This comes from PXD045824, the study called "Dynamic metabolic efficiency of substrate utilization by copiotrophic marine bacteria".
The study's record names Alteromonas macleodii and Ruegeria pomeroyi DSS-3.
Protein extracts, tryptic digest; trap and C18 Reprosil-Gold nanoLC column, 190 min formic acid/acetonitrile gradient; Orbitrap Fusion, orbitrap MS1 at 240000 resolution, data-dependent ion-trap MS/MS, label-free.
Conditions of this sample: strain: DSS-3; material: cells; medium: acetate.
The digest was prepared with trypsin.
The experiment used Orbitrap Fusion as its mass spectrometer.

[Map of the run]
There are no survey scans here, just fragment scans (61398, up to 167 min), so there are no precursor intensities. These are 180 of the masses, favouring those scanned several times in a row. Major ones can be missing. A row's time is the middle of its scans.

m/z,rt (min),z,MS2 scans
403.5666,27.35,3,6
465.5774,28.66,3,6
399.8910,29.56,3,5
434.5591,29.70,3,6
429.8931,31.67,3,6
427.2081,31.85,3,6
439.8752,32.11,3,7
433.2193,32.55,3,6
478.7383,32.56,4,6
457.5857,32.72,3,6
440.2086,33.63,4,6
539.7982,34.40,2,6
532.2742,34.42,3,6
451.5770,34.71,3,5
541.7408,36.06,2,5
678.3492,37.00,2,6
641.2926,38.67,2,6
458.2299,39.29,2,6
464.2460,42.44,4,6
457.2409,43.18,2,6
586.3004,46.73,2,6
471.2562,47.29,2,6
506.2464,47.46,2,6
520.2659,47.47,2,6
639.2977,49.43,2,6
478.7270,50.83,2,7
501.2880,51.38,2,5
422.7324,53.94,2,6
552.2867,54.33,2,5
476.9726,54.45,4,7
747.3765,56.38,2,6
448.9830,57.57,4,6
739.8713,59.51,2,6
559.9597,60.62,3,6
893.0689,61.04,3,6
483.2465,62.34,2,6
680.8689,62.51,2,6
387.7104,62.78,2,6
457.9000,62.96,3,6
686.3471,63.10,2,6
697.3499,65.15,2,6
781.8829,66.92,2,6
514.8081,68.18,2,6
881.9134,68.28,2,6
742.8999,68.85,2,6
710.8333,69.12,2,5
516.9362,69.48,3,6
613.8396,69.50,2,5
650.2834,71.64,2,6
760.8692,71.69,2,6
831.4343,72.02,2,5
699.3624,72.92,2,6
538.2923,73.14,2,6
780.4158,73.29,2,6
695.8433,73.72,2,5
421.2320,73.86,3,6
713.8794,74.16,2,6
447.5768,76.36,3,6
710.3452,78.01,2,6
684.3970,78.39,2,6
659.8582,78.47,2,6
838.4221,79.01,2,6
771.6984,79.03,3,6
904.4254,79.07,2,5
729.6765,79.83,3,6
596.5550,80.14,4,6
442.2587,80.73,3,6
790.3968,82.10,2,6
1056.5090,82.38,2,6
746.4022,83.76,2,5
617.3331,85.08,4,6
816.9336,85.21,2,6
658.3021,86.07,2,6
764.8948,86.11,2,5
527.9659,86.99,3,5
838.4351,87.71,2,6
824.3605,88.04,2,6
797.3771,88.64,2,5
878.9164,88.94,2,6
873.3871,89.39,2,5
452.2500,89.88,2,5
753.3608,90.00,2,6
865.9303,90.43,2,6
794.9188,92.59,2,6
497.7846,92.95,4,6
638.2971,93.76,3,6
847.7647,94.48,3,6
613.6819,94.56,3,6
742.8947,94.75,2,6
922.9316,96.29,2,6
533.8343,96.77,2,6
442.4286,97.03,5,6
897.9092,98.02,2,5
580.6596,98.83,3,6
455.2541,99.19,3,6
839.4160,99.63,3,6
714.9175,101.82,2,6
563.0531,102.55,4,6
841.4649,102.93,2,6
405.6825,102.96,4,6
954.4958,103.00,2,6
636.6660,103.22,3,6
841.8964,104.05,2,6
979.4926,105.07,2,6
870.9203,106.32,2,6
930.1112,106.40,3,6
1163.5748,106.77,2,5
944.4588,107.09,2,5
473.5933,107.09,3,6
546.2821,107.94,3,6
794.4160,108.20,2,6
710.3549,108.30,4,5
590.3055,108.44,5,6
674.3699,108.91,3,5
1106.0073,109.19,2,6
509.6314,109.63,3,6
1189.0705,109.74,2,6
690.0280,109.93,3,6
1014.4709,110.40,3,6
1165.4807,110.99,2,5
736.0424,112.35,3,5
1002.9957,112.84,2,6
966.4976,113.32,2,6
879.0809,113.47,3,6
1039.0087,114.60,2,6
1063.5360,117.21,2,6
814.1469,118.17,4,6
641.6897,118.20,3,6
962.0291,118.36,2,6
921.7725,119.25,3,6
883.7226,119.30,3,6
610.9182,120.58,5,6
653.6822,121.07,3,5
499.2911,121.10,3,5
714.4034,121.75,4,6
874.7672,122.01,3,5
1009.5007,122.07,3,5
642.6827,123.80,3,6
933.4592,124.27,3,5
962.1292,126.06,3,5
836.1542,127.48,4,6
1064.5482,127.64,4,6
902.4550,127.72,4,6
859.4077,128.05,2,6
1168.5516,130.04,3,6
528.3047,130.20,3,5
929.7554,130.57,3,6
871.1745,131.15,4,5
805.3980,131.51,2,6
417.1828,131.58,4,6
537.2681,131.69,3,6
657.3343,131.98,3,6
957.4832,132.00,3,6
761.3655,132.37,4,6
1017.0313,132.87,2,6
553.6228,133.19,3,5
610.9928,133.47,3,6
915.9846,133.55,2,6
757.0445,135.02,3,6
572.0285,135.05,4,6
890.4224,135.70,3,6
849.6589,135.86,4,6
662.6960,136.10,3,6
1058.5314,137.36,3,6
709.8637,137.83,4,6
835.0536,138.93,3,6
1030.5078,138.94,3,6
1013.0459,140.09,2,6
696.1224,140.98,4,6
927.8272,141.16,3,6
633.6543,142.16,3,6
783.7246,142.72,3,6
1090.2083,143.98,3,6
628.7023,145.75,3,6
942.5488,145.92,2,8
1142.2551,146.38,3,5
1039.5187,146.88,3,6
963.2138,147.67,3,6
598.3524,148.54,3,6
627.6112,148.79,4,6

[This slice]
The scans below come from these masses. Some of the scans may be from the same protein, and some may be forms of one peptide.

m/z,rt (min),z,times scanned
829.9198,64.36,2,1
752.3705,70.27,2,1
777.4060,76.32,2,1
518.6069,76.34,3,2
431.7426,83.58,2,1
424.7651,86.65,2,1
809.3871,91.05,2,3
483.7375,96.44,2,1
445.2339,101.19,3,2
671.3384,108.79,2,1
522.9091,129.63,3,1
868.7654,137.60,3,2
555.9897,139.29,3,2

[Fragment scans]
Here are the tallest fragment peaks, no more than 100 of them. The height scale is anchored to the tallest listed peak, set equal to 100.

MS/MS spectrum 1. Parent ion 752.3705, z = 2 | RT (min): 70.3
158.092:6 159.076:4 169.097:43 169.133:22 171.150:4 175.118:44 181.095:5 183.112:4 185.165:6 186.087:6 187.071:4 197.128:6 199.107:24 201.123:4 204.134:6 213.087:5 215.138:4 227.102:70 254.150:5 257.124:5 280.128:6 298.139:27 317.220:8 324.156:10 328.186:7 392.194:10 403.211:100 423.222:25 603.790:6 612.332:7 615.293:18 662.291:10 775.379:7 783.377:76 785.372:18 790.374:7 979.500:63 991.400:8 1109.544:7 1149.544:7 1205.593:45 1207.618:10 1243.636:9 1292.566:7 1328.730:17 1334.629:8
Fragment assignments: 403.211 y3 | 783.377 y7 | 227.102 internal PE | 979.500 y9 | 1205.593 y11 | 175.118 y1 | 169.097 b2 | 298.139 b3 | 423.222 internal PEPV | 199.107 internal PE-CO | 169.133 internal PV-CO | 615.293 y5 | 324.156 internal PEP | 392.194 y7^2+ | 1334.629 y12 | 197.128 internal PV | 280.128 b3-H2O | 158.092 y1-NH3 | 213.087 internal PD
Plausible peptides:
1. APEPEPVPAPDPMR via the M+1 peak (confidence 99%)
From: Glycosyl hydrolase, family 25 (SPO3258, Q5LNE7)

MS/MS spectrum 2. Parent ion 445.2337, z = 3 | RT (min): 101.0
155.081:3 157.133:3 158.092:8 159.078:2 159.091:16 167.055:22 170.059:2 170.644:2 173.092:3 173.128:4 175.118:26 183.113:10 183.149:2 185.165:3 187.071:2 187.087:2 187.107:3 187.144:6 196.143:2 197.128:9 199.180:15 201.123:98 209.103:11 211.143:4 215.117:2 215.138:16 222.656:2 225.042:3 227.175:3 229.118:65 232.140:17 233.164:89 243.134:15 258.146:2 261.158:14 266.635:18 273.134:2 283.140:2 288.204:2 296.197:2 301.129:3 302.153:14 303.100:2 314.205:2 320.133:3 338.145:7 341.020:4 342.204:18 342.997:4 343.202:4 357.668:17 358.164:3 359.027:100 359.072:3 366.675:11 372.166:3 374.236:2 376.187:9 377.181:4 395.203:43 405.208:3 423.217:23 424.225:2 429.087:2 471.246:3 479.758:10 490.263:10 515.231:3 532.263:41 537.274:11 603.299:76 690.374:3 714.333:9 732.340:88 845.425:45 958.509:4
Fragment assignments: 201.123 internal LD-CO | 233.164 a2 | 732.340 y6 | 603.299 y5 | 229.118 internal LD | 845.425 y7 | 395.203 y3 | 532.263 y4 | 175.118 y1 | 423.217 y7^2+ | 266.635 y4^2+ | 342.204 internal LDL | 357.668 y6-H2O^2+ | 232.140 y2 | 215.138 internal LE-CO | 243.134 internal LE | 199.180 internal LL-CO | 302.153 y5^2+ | 261.158 b2 | 209.103 internal AH | 366.675 y6^2+ | 537.274 y9^2+ | 479.758 y8^2+ | 714.333 y6-H2O | 376.187 b3 | 158.092 y1-NH3 | 338.145 internal EAH | 958.509 y8 | 301.129 internal HY | 320.133 internal EAH-H2O | 515.231 y4-NH3 | 471.246 y8-NH3^2+ | 372.166 internal AHY | 358.164 y6-NH3^2+ | 227.175 internal LL | 273.134 internal HY-CO | 215.117 y2-NH3
Plausible peptides:
1. FLDLLEAHYGR (confidence 65%)
2. FLDILEAHYGR (confidence 30%)
The sequence fits with Ile and with Leu.
From: Glycosyl hydrolase, family 25 (SPO3258, Q5LNE7)

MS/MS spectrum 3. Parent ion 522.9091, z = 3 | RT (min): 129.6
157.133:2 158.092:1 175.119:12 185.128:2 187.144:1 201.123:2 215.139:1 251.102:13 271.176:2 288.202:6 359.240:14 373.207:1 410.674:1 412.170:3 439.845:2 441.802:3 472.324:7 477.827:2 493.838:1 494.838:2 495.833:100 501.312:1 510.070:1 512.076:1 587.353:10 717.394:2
Fragment assignments: no ion series assigned
Plausible peptides: unidentified

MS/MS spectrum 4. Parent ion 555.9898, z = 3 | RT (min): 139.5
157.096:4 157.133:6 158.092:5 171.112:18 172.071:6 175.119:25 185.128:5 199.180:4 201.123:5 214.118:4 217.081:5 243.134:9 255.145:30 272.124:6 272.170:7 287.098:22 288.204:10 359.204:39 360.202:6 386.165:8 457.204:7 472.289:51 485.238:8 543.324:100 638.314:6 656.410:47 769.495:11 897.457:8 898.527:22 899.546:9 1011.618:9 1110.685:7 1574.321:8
Fragment assignments: 543.324 y5 | 472.289 y4 | 656.410 y6 | 359.204 y3 | 255.145 y2-NH3 | 175.119 y1 | 287.098 internal NGD | 898.527 y8 | 171.112 b2 | 769.495 y7 | 243.134 internal IE | 1011.618 y9 | 897.457 b9 | 386.165 internal NGDV | 1110.685 y10 | 272.170 y2 | 457.204 b5 | 172.071 internal NG | 638.314 b7-NH3 | 272.124 internal GDV | 157.133 internal LA-CO | 201.123 internal LS | 185.128 internal LA | 158.092 y1-NH3
Plausible peptides:
1. GINGDVVIELLALSPR (confidence 99%)
From: DNA polymerase III subunits gamma and tau (SPO3540, Q5LMM3)

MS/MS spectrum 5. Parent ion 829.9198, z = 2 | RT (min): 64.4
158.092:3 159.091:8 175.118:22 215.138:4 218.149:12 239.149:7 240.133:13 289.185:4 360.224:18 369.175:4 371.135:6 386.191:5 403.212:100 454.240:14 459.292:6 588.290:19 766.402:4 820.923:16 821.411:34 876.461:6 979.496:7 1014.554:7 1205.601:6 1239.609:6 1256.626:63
Fragment assignments: 403.212 y3 | 1256.626 b12 | 821.411 parent-NH3^2+ | 175.118 y1 | 820.923 parent-H2O^2+ | 454.240 b4 | 979.496 y9 | 1205.601 y11 | 1239.609 b12-NH3 | 876.461 b8 | 386.191 y3-NH3 | 158.092 y1-NH3
Plausible peptides:
1. RAPEPEPVPAPDPMR (confidence 90%)
From: Glycosyl hydrolase, family 25 (SPO3258, Q5LNE7)

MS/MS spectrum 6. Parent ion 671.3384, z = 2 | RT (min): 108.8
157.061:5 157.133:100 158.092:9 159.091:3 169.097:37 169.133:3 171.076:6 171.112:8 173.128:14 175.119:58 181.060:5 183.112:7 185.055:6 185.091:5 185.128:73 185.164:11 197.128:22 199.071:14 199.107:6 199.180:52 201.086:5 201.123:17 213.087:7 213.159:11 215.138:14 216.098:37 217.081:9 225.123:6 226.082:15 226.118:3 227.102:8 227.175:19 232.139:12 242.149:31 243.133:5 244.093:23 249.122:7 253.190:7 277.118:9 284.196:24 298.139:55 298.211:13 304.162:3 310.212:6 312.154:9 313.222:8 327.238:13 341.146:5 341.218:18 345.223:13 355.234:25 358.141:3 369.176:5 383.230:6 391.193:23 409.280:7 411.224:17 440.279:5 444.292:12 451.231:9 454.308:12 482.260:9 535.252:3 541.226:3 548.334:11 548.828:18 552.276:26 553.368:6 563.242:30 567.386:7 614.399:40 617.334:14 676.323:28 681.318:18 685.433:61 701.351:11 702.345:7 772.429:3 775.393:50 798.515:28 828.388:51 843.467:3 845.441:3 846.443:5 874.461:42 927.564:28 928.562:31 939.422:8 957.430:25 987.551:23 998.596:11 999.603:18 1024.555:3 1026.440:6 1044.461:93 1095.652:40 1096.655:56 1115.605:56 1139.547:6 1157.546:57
Fragment assignments: 157.133 a2 | 1044.461 y8 | 185.128 b2 | 175.119 y1 | 1157.546 y9 | 828.388 y6 | 552.276 y4 | 957.430 y7 | 681.318 y5 | 298.211 b3 | 451.231 y3 | 158.092 y1-NH3 | 939.422 y7-H2O | 304.162 y2 | 535.252 y4-NH3
Plausible peptides:
1. AILSEFETFER (confidence 99%)
From: DNA polymerase III subunits gamma and tau (SPO3540, Q5LMM3)

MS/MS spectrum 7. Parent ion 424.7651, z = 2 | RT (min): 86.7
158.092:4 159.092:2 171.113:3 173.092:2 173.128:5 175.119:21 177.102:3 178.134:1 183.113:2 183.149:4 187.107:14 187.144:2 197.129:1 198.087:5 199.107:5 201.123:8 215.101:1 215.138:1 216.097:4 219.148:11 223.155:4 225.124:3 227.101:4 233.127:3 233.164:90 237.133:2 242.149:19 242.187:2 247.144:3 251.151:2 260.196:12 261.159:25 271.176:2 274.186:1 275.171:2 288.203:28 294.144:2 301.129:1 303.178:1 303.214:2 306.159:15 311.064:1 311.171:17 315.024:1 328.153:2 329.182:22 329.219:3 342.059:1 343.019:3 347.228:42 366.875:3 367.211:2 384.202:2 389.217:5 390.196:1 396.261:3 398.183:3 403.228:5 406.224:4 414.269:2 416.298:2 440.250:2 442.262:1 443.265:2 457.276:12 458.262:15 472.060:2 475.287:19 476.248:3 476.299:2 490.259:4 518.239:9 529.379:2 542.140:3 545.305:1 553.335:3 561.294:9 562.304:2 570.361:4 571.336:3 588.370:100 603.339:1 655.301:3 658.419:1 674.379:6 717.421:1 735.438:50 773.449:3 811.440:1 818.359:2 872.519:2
Fragment assignments: 588.370 y5 | 233.164 a2 | 735.438 y6 | 347.228 y3 | 261.159 b2 | 329.182 internal LQS | 475.287 y4 | 242.149 internal LQ | 311.171 internal LQS-H2O | 458.262 y4-NH3 | 457.276 y4-H2O | 260.196 y2 | 201.123 internal SL | 173.128 internal SL-CO | 389.217 internal FLQ | 198.087 internal QS-H2O | 570.361 y5-H2O | 216.097 internal QS | 476.248 internal FLQS | 329.219 y3-H2O | 242.187 y2-H2O | 183.113 internal SL-H2O | 717.421 y6-H2O | 442.262 internal LQSL
Plausible peptides:
1. LFLQSLK (confidence 99%)
From: DNA polymerase III subunits gamma and tau (SPO3540, Q5LMM3)

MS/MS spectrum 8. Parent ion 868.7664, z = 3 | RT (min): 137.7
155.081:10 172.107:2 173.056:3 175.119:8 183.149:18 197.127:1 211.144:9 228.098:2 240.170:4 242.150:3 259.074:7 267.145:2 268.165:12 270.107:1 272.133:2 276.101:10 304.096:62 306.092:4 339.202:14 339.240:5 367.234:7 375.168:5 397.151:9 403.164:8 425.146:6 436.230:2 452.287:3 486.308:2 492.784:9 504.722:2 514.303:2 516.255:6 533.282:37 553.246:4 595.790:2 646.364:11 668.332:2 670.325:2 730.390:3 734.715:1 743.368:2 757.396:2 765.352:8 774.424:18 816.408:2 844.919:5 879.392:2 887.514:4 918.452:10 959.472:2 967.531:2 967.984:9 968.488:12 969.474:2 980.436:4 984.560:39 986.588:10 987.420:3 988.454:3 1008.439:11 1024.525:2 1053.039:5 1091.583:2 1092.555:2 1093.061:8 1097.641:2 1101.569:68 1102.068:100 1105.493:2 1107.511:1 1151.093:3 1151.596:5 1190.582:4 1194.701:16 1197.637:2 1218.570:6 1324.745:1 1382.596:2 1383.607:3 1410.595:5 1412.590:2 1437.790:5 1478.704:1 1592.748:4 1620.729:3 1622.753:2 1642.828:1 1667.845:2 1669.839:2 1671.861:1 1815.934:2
Fragment assignments: no ion series assigned
Plausible peptides: unassigned

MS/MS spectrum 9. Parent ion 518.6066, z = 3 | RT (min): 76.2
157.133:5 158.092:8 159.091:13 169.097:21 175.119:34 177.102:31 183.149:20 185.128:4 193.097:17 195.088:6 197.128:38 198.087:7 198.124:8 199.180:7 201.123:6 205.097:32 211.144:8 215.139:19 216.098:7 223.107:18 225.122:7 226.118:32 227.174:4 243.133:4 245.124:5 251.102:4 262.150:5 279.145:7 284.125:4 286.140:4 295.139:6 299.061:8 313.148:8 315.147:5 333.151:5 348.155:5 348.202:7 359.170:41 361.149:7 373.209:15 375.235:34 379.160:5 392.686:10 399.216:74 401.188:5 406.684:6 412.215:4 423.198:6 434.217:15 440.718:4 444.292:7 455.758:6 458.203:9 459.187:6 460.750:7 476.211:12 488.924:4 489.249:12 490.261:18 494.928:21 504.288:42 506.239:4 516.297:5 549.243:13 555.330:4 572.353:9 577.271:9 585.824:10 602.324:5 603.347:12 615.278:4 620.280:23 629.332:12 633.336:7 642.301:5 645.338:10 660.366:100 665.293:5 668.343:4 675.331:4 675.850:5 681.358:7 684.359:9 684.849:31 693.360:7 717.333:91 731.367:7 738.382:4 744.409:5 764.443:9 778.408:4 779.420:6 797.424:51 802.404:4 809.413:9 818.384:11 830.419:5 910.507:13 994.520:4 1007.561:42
Fragment assignments: 660.366 y6 | 399.216 y7^2+ | 797.424 y7 | 1007.561 y9 | 504.288 y9^2+ | 375.235 y3 | 175.119 y1 | 226.118 internal PQ | 684.849 y12-NH3^2+ | 169.097 b2 | 494.928 y13^3+ | 183.149 internal PI-CO | 490.261 y4 | 223.107 internal SY-CO | 910.507 y8 | 629.332 y11^2+ | 603.347 y5 | 476.211 internal PQSY | 684.359 y12-H2O^2+ | 211.144 internal PI | 313.148 internal PQS | 198.124 internal PQ-CO | 158.092 y1-NH3 | 198.087 internal QS-H2O | 633.336 internal PIHGID | 216.098 internal QS | 361.149 internal QSY-H2O | 693.360 y12^2+ | 279.145 b3-H2O | 348.202 internal PIH | 195.088 internal HG | 779.420 y7-H2O | 201.123 internal IS | 423.198 internal HGID | 295.139 internal PQS-H2O | 455.758 y8^2+ | 379.160 internal QSY | 245.124 y2-NH3 | 262.150 y2 | 348.155 internal SYP | 286.140 internal GID | 251.102 internal SY
Plausible peptides:
1. APQSYPIHGIDISR (confidence 99%)
From: Glycosyl hydrolase, family 25 (SPO3258, Q5LNE7)
Probable second peptide in the scan: GFLPADQMR, charge 2, m/z 517.76; its peaks: 205.097 b2 | 434.217 y3 | 549.243 y4 | 620.280 y5 | 717.333 y6 | 830.419 y7

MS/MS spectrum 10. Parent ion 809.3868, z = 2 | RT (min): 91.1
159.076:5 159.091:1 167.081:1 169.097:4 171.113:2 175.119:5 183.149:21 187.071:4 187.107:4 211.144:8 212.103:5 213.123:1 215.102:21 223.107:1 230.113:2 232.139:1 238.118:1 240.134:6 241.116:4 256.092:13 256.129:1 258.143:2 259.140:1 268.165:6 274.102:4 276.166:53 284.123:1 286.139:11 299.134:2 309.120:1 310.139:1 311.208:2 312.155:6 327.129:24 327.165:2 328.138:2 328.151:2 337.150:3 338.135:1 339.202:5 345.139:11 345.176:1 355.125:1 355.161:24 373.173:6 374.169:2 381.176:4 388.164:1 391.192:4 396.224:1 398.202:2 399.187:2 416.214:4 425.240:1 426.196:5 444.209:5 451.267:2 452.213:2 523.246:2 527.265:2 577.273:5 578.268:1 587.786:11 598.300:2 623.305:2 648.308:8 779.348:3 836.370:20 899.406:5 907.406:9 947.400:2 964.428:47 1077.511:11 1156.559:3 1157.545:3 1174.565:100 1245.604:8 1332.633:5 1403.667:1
Fragment assignments: 1174.565 y11 | 276.166 y2 | 964.428 y9 | 355.161 b4-H2O | 215.102 b2 | 183.149 internal PI-CO | 836.370 y7 | 256.092 internal DAS-H2O | 1077.511 y10 | 286.139 b3 | 345.139 internal DASA | 587.786 y11^2+ | 907.406 y8 | 211.144 internal PI | 648.308 y5 | 1245.604 y12 | 373.173 b4 | 268.165 internal PIG | 1332.633 y13 | 175.119 y1 | 577.273 y4 | 426.196 b5-H2O | 159.076 internal AS | 212.103 internal ASA-H2O | 339.202 internal APIG | 444.209 b5 | 187.107 a2 | 274.102 internal DAS | 169.097 internal AP | 187.071 internal DA | 391.192 y3 | 416.214 a5 | 779.348 y6 | 1157.545 y11-NH3 | 1156.559 y11-H2O | 171.113 internal IG | 327.165 internal ASAP | 374.169 y3-NH3 | 623.305 y12^2+ | 947.400 y9-NH3 | 527.265 internal PIGAGM | 258.143 a3 | 523.246 b6-H2O | 230.113 internal ASA | 1403.667 y14 | 238.118 internal SAP-H2O | 259.140 y2-NH3 | 396.224 internal PIGAG | 159.091 W immonium | 345.176 a4 | 256.129 internal SAP
Plausible peptides:
1. VDASAPIGAGMAWDTR (confidence 99%)
From: DNA polymerase III subunits gamma and tau (SPO3540, Q5LMM3)

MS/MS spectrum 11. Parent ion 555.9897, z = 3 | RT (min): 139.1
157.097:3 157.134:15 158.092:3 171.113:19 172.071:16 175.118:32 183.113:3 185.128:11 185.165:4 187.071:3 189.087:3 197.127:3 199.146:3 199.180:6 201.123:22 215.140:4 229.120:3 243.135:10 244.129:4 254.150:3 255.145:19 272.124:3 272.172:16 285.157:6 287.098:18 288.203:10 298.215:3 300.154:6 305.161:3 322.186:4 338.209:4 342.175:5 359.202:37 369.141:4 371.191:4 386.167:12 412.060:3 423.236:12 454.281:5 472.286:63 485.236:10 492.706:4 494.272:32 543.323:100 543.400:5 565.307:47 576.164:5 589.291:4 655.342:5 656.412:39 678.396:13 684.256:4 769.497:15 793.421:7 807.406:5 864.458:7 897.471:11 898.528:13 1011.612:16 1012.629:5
Same precursor as scan 4 and at about the same time. Shared peaks include that scan's y2, y3, y4, y5, y6, y7, y8 and y9.
Fragment assignments: 543.323 y5 | 472.286 y4 | 656.412 y6 | 359.202 y3 | 175.118 y1 | 201.123 internal LS | 255.145 y2-NH3 | 171.113 b2 | 287.098 internal NGD | 272.172 y2 | 1011.612 y9 | 172.071 internal NG | 157.134 internal LA-CO | 769.497 y7 | 898.528 y8 | 386.167 internal NGDV | 185.128 internal LA | 897.471 b9 | 243.135 internal IE | 285.157 b3 | 454.281 y4-H2O | 342.175 b4 | 655.342 b7 | 371.191 internal GDVV | 215.140 internal IE-CO | 298.215 internal LLA | 158.092 y1-NH3 | 272.124 internal GDV | 183.113 internal LS-H2O | 199.146 internal VV
Plausible peptides:
1. GINGDVVIELLALSPR (confidence 98%)
From: DNA polymerase III subunits gamma and tau (SPO3540, Q5LMM3)

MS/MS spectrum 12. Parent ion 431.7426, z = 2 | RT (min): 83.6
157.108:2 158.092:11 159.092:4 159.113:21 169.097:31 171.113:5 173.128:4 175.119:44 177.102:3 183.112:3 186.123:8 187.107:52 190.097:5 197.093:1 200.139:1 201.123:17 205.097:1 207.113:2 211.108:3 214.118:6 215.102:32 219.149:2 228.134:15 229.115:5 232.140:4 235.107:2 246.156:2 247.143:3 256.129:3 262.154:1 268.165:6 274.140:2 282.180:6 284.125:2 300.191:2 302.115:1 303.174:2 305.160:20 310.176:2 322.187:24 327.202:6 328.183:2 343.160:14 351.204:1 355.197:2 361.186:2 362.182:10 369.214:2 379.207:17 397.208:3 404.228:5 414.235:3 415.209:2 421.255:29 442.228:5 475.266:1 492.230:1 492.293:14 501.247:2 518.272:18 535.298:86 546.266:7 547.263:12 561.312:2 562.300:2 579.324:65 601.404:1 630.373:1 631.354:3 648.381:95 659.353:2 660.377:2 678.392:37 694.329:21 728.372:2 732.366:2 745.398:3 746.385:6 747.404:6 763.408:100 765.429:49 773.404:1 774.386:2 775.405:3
Fragment assignments: 763.408 y6 | 648.381 y5 | 535.298 y4 | 187.107 a2 | 175.119 y1 | 215.102 b2 | 421.255 y3 | 322.187 y2 | 305.160 y2-NH3 | 518.272 y4-NH3 | 228.134 internal IN | 343.160 internal DIN | 158.092 y1-NH3 | 186.123 internal NV-CO | 214.118 internal NV | 327.202 internal INV | 746.385 y6-NH3 | 404.228 y3-NH3 | 442.228 b4 | 631.354 y5-NH3 | 745.398 y6-H2O | 414.235 a4 | 247.143 internal VF | 328.183 b3 | 361.186 internal NVF | 219.149 internal VF-CO | 310.176 b3-H2O | 157.108 y1-H2O | 300.191 a3 | 200.139 internal IN-CO | 197.093 b2-H2O
Plausible peptides:
1. VDINVFR (confidence 99%)
From: Glycosyl hydrolase, family 25 (SPO3258, Q5LNE7)

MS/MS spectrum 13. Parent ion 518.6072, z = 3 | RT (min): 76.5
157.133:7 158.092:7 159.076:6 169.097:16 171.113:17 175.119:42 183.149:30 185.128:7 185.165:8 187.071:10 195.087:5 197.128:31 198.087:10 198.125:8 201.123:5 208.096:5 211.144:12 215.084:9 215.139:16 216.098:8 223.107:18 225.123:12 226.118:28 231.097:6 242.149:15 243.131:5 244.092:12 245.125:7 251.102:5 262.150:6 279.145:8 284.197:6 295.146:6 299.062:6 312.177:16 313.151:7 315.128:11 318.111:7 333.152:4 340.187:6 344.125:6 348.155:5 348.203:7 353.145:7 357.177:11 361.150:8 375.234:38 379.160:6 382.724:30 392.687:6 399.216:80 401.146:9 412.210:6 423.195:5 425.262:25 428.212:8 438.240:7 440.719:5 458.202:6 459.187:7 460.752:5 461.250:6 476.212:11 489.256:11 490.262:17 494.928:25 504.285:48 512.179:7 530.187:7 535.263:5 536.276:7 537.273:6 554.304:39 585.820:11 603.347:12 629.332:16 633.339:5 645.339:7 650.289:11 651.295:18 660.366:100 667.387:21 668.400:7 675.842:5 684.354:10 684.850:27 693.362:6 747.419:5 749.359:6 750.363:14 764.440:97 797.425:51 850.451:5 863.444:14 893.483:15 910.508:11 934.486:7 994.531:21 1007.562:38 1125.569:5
The same precursor as scan 9 and at about the same time. The peaks in common include scan 9's y7, y7^2+, y8, y9, y9^2+, y11^2+, y12^2+ and y13^3+.
Fragment assignments: 660.366 y6 | 399.216 y7^2+ | 797.425 y7 | 504.285 y9^2+ | 175.119 y1 | 1007.562 y9 | 375.234 y3 | 684.850 y12-NH3^2+ | 494.928 y13^3+ | 490.262 y4 | 169.097 b2 | 629.332 y11^2+ | 893.483 y8-NH3 | 603.347 y5 | 910.508 y8 | 476.212 internal PQSY | 585.820 y10^2+ | 684.354 y12-H2O^2+ | 361.150 internal QSY-H2O | 279.145 b3-H2O | 313.151 internal PQS | 348.203 internal PIH | 245.125 y2-NH3 | 158.092 y1-NH3 | 693.362 y12^2+ | 379.160 internal QSY | 262.150 y2 | 423.195 internal HGID | 348.155 internal SYP | 633.339 internal PIHGID
Plausible peptides:
1. APQSYPIHGIDISR (confidence 99%)
From: Glycosyl hydrolase, family 25 (SPO3258, Q5LNE7)

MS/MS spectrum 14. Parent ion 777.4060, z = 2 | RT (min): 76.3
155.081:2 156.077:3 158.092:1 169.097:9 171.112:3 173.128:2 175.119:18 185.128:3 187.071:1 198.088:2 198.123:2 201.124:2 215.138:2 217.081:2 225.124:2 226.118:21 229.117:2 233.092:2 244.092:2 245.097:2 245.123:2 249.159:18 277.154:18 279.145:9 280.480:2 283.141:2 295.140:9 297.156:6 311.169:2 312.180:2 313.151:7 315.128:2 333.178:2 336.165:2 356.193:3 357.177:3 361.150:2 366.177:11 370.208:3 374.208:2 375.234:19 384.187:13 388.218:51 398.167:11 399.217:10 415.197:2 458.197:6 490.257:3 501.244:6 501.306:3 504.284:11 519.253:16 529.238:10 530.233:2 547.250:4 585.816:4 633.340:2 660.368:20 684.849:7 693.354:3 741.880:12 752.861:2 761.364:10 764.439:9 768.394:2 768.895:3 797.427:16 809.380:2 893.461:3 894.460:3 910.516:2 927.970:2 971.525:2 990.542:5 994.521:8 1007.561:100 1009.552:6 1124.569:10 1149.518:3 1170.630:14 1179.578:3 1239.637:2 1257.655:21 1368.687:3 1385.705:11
Same neutral mass as scan 9, in a different charge state and at about the same time. The peaks in common include that scan's y4, y6, y7, y7^2+, y8, y9, y9^2+ and y12^2+.
Fragment assignments: 1007.561 y9 | 226.118 internal PQ | 1257.655 y11 | 660.368 y6 | 375.234 y3 | 175.119 y1 | 797.427 y7 | 519.253 a5 | 1170.630 y10 | 384.187 b4 | 741.880 y13^2+ | 1385.705 y12 | 504.284 y9^2+ | 366.177 b4-H2O | 529.238 b5-H2O | 399.217 y7^2+ | 279.145 b3-H2O | 169.097 b2 | 295.140 internal PQS-H2O | 684.849 y12-NH3^2+ | 313.151 internal PQS | 297.156 b3 | 990.542 y9-NH3 | 547.250 b5 | 585.816 y10^2+ | 768.895 parent-NH3^2+ | 1179.578 b11 | 490.257 y4 | 1368.687 y12-NH3 | 171.112 internal GI | 356.193 a4 | 693.354 y12^2+ | 1239.637 y11-H2O | 768.394 parent-H2O^2+ | 910.516 y8 | 198.123 internal PQ-CO | 374.208 internal YPI | 229.117 internal ID | 173.128 internal IS-CO | 201.124 internal IS | 245.123 y2-NH3 | 158.092 y1-NH3
Plausible peptides:
1. APQSYPIHGIDISR (confidence 99%)
From: Glycosyl hydrolase, family 25 (SPO3258, Q5LNE7)

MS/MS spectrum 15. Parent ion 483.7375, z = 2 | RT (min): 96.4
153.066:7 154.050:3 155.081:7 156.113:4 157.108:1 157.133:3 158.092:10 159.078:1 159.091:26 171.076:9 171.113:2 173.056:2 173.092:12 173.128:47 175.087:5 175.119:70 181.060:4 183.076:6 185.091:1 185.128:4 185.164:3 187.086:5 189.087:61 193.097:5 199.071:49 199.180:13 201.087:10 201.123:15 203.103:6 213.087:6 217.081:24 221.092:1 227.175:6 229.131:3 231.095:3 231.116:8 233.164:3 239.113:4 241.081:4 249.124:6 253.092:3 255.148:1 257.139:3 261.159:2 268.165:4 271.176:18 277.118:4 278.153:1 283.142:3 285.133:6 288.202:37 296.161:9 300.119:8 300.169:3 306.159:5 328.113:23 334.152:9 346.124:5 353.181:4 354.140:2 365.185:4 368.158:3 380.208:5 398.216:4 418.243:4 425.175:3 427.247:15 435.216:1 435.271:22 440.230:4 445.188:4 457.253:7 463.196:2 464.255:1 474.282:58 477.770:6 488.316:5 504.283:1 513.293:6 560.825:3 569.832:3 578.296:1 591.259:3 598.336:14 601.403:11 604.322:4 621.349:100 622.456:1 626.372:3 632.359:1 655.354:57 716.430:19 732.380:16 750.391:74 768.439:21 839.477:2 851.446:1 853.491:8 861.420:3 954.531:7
Fragment assignments: 621.349 y4 | 750.391 y5 | 175.119 y1 | 189.087 a2 | 474.282 y3 | 199.071 b2-H2O | 288.202 y2 | 159.091 W immonium | 217.081 b2 | 328.113 b3-H2O | 271.176 y2-NH3 | 732.380 y5-H2O | 158.092 y1-NH3 | 334.152 internal FW | 457.253 y3-NH3 | 203.103 internal TE-CO | 213.087 internal TE-H2O | 249.124 internal EF-CO | 306.159 internal FW-CO | 346.124 b3 | 277.118 internal EF | 445.188 internal EFW-H2O | 604.322 y4-NH3 | 231.095 internal TE | 300.169 internal WL | 463.196 internal EFW | 157.108 y1-H2O | 851.446 y6
Plausible peptides:
1. DTEFWLR (confidence 99%)
From: Glycosyl hydrolase, family 25 (SPO3258, Q5LNE7)
Probable second peptide in the scan: TVLIATHDLSLIR, charge 3, m/z 484.62; its peaks: 201.123 b2 | 488.316 y4 | 601.403 y5 | 716.430 y6 | 853.491 y7 | 954.531 y8

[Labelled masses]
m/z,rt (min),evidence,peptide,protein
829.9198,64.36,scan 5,RAPEPEPVPAPDPMR,"Glycosyl hydrolase, family 25 (Q5LNE7)"
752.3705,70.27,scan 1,APEPEPVPAPDPMR via the M+1 peak,"Glycosyl hydrolase, family 25 (Q5LNE7)"
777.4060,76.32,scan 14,APQSYPIHGIDISR,"Glycosyl hydrolase, family 25 (Q5LNE7)"
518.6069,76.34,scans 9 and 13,APQSYPIHGIDISR,"Glycosyl hydrolase, family 25 (Q5LNE7)"
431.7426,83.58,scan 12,VDINVFR,"Glycosyl hydrolase, family 25 (Q5LNE7)"
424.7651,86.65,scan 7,LFLQSLK,DNA polymerase III subunits gamma and tau (Q5LMM3)
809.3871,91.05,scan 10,VDASAPIGAGMAWDTR,DNA polymerase III subunits gamma and tau (Q5LMM3)
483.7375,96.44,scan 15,DTEFWLR,"Glycosyl hydrolase, family 25 (Q5LNE7)"
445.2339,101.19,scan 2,FLDLLEAHYGR (I or L uncertain),"Glycosyl hydrolase, family 25 (Q5LNE7)"
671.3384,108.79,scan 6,AILSEFETFER,DNA polymerase III subunits gamma and tau (Q5LMM3)
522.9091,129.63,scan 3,not assigned,-
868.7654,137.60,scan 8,not assigned,-
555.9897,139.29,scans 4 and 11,GINGDVVIELLALSPR,DNA polymerase III subunits gamma and tau (Q5LMM3)

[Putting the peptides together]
- Scans 1, 2, 5, 9, 12, 13, 14 and 15: 6 peptides of Glycosyl hydrolase, family 25 (SPO3258, Q5LNE7). These scans cover residues 20-34, 58-71, 178-188, 209-215 and 248-254 of its 269 residues.
- Scans 4, 6, 7, 10 and 11: 4 peptides of DNA polymerase III subunits gamma and tau (SPO3540, Q5LMM3). These scans cover residues 18-28, 40-55, 86-101 and 120-126 of its 153 residues.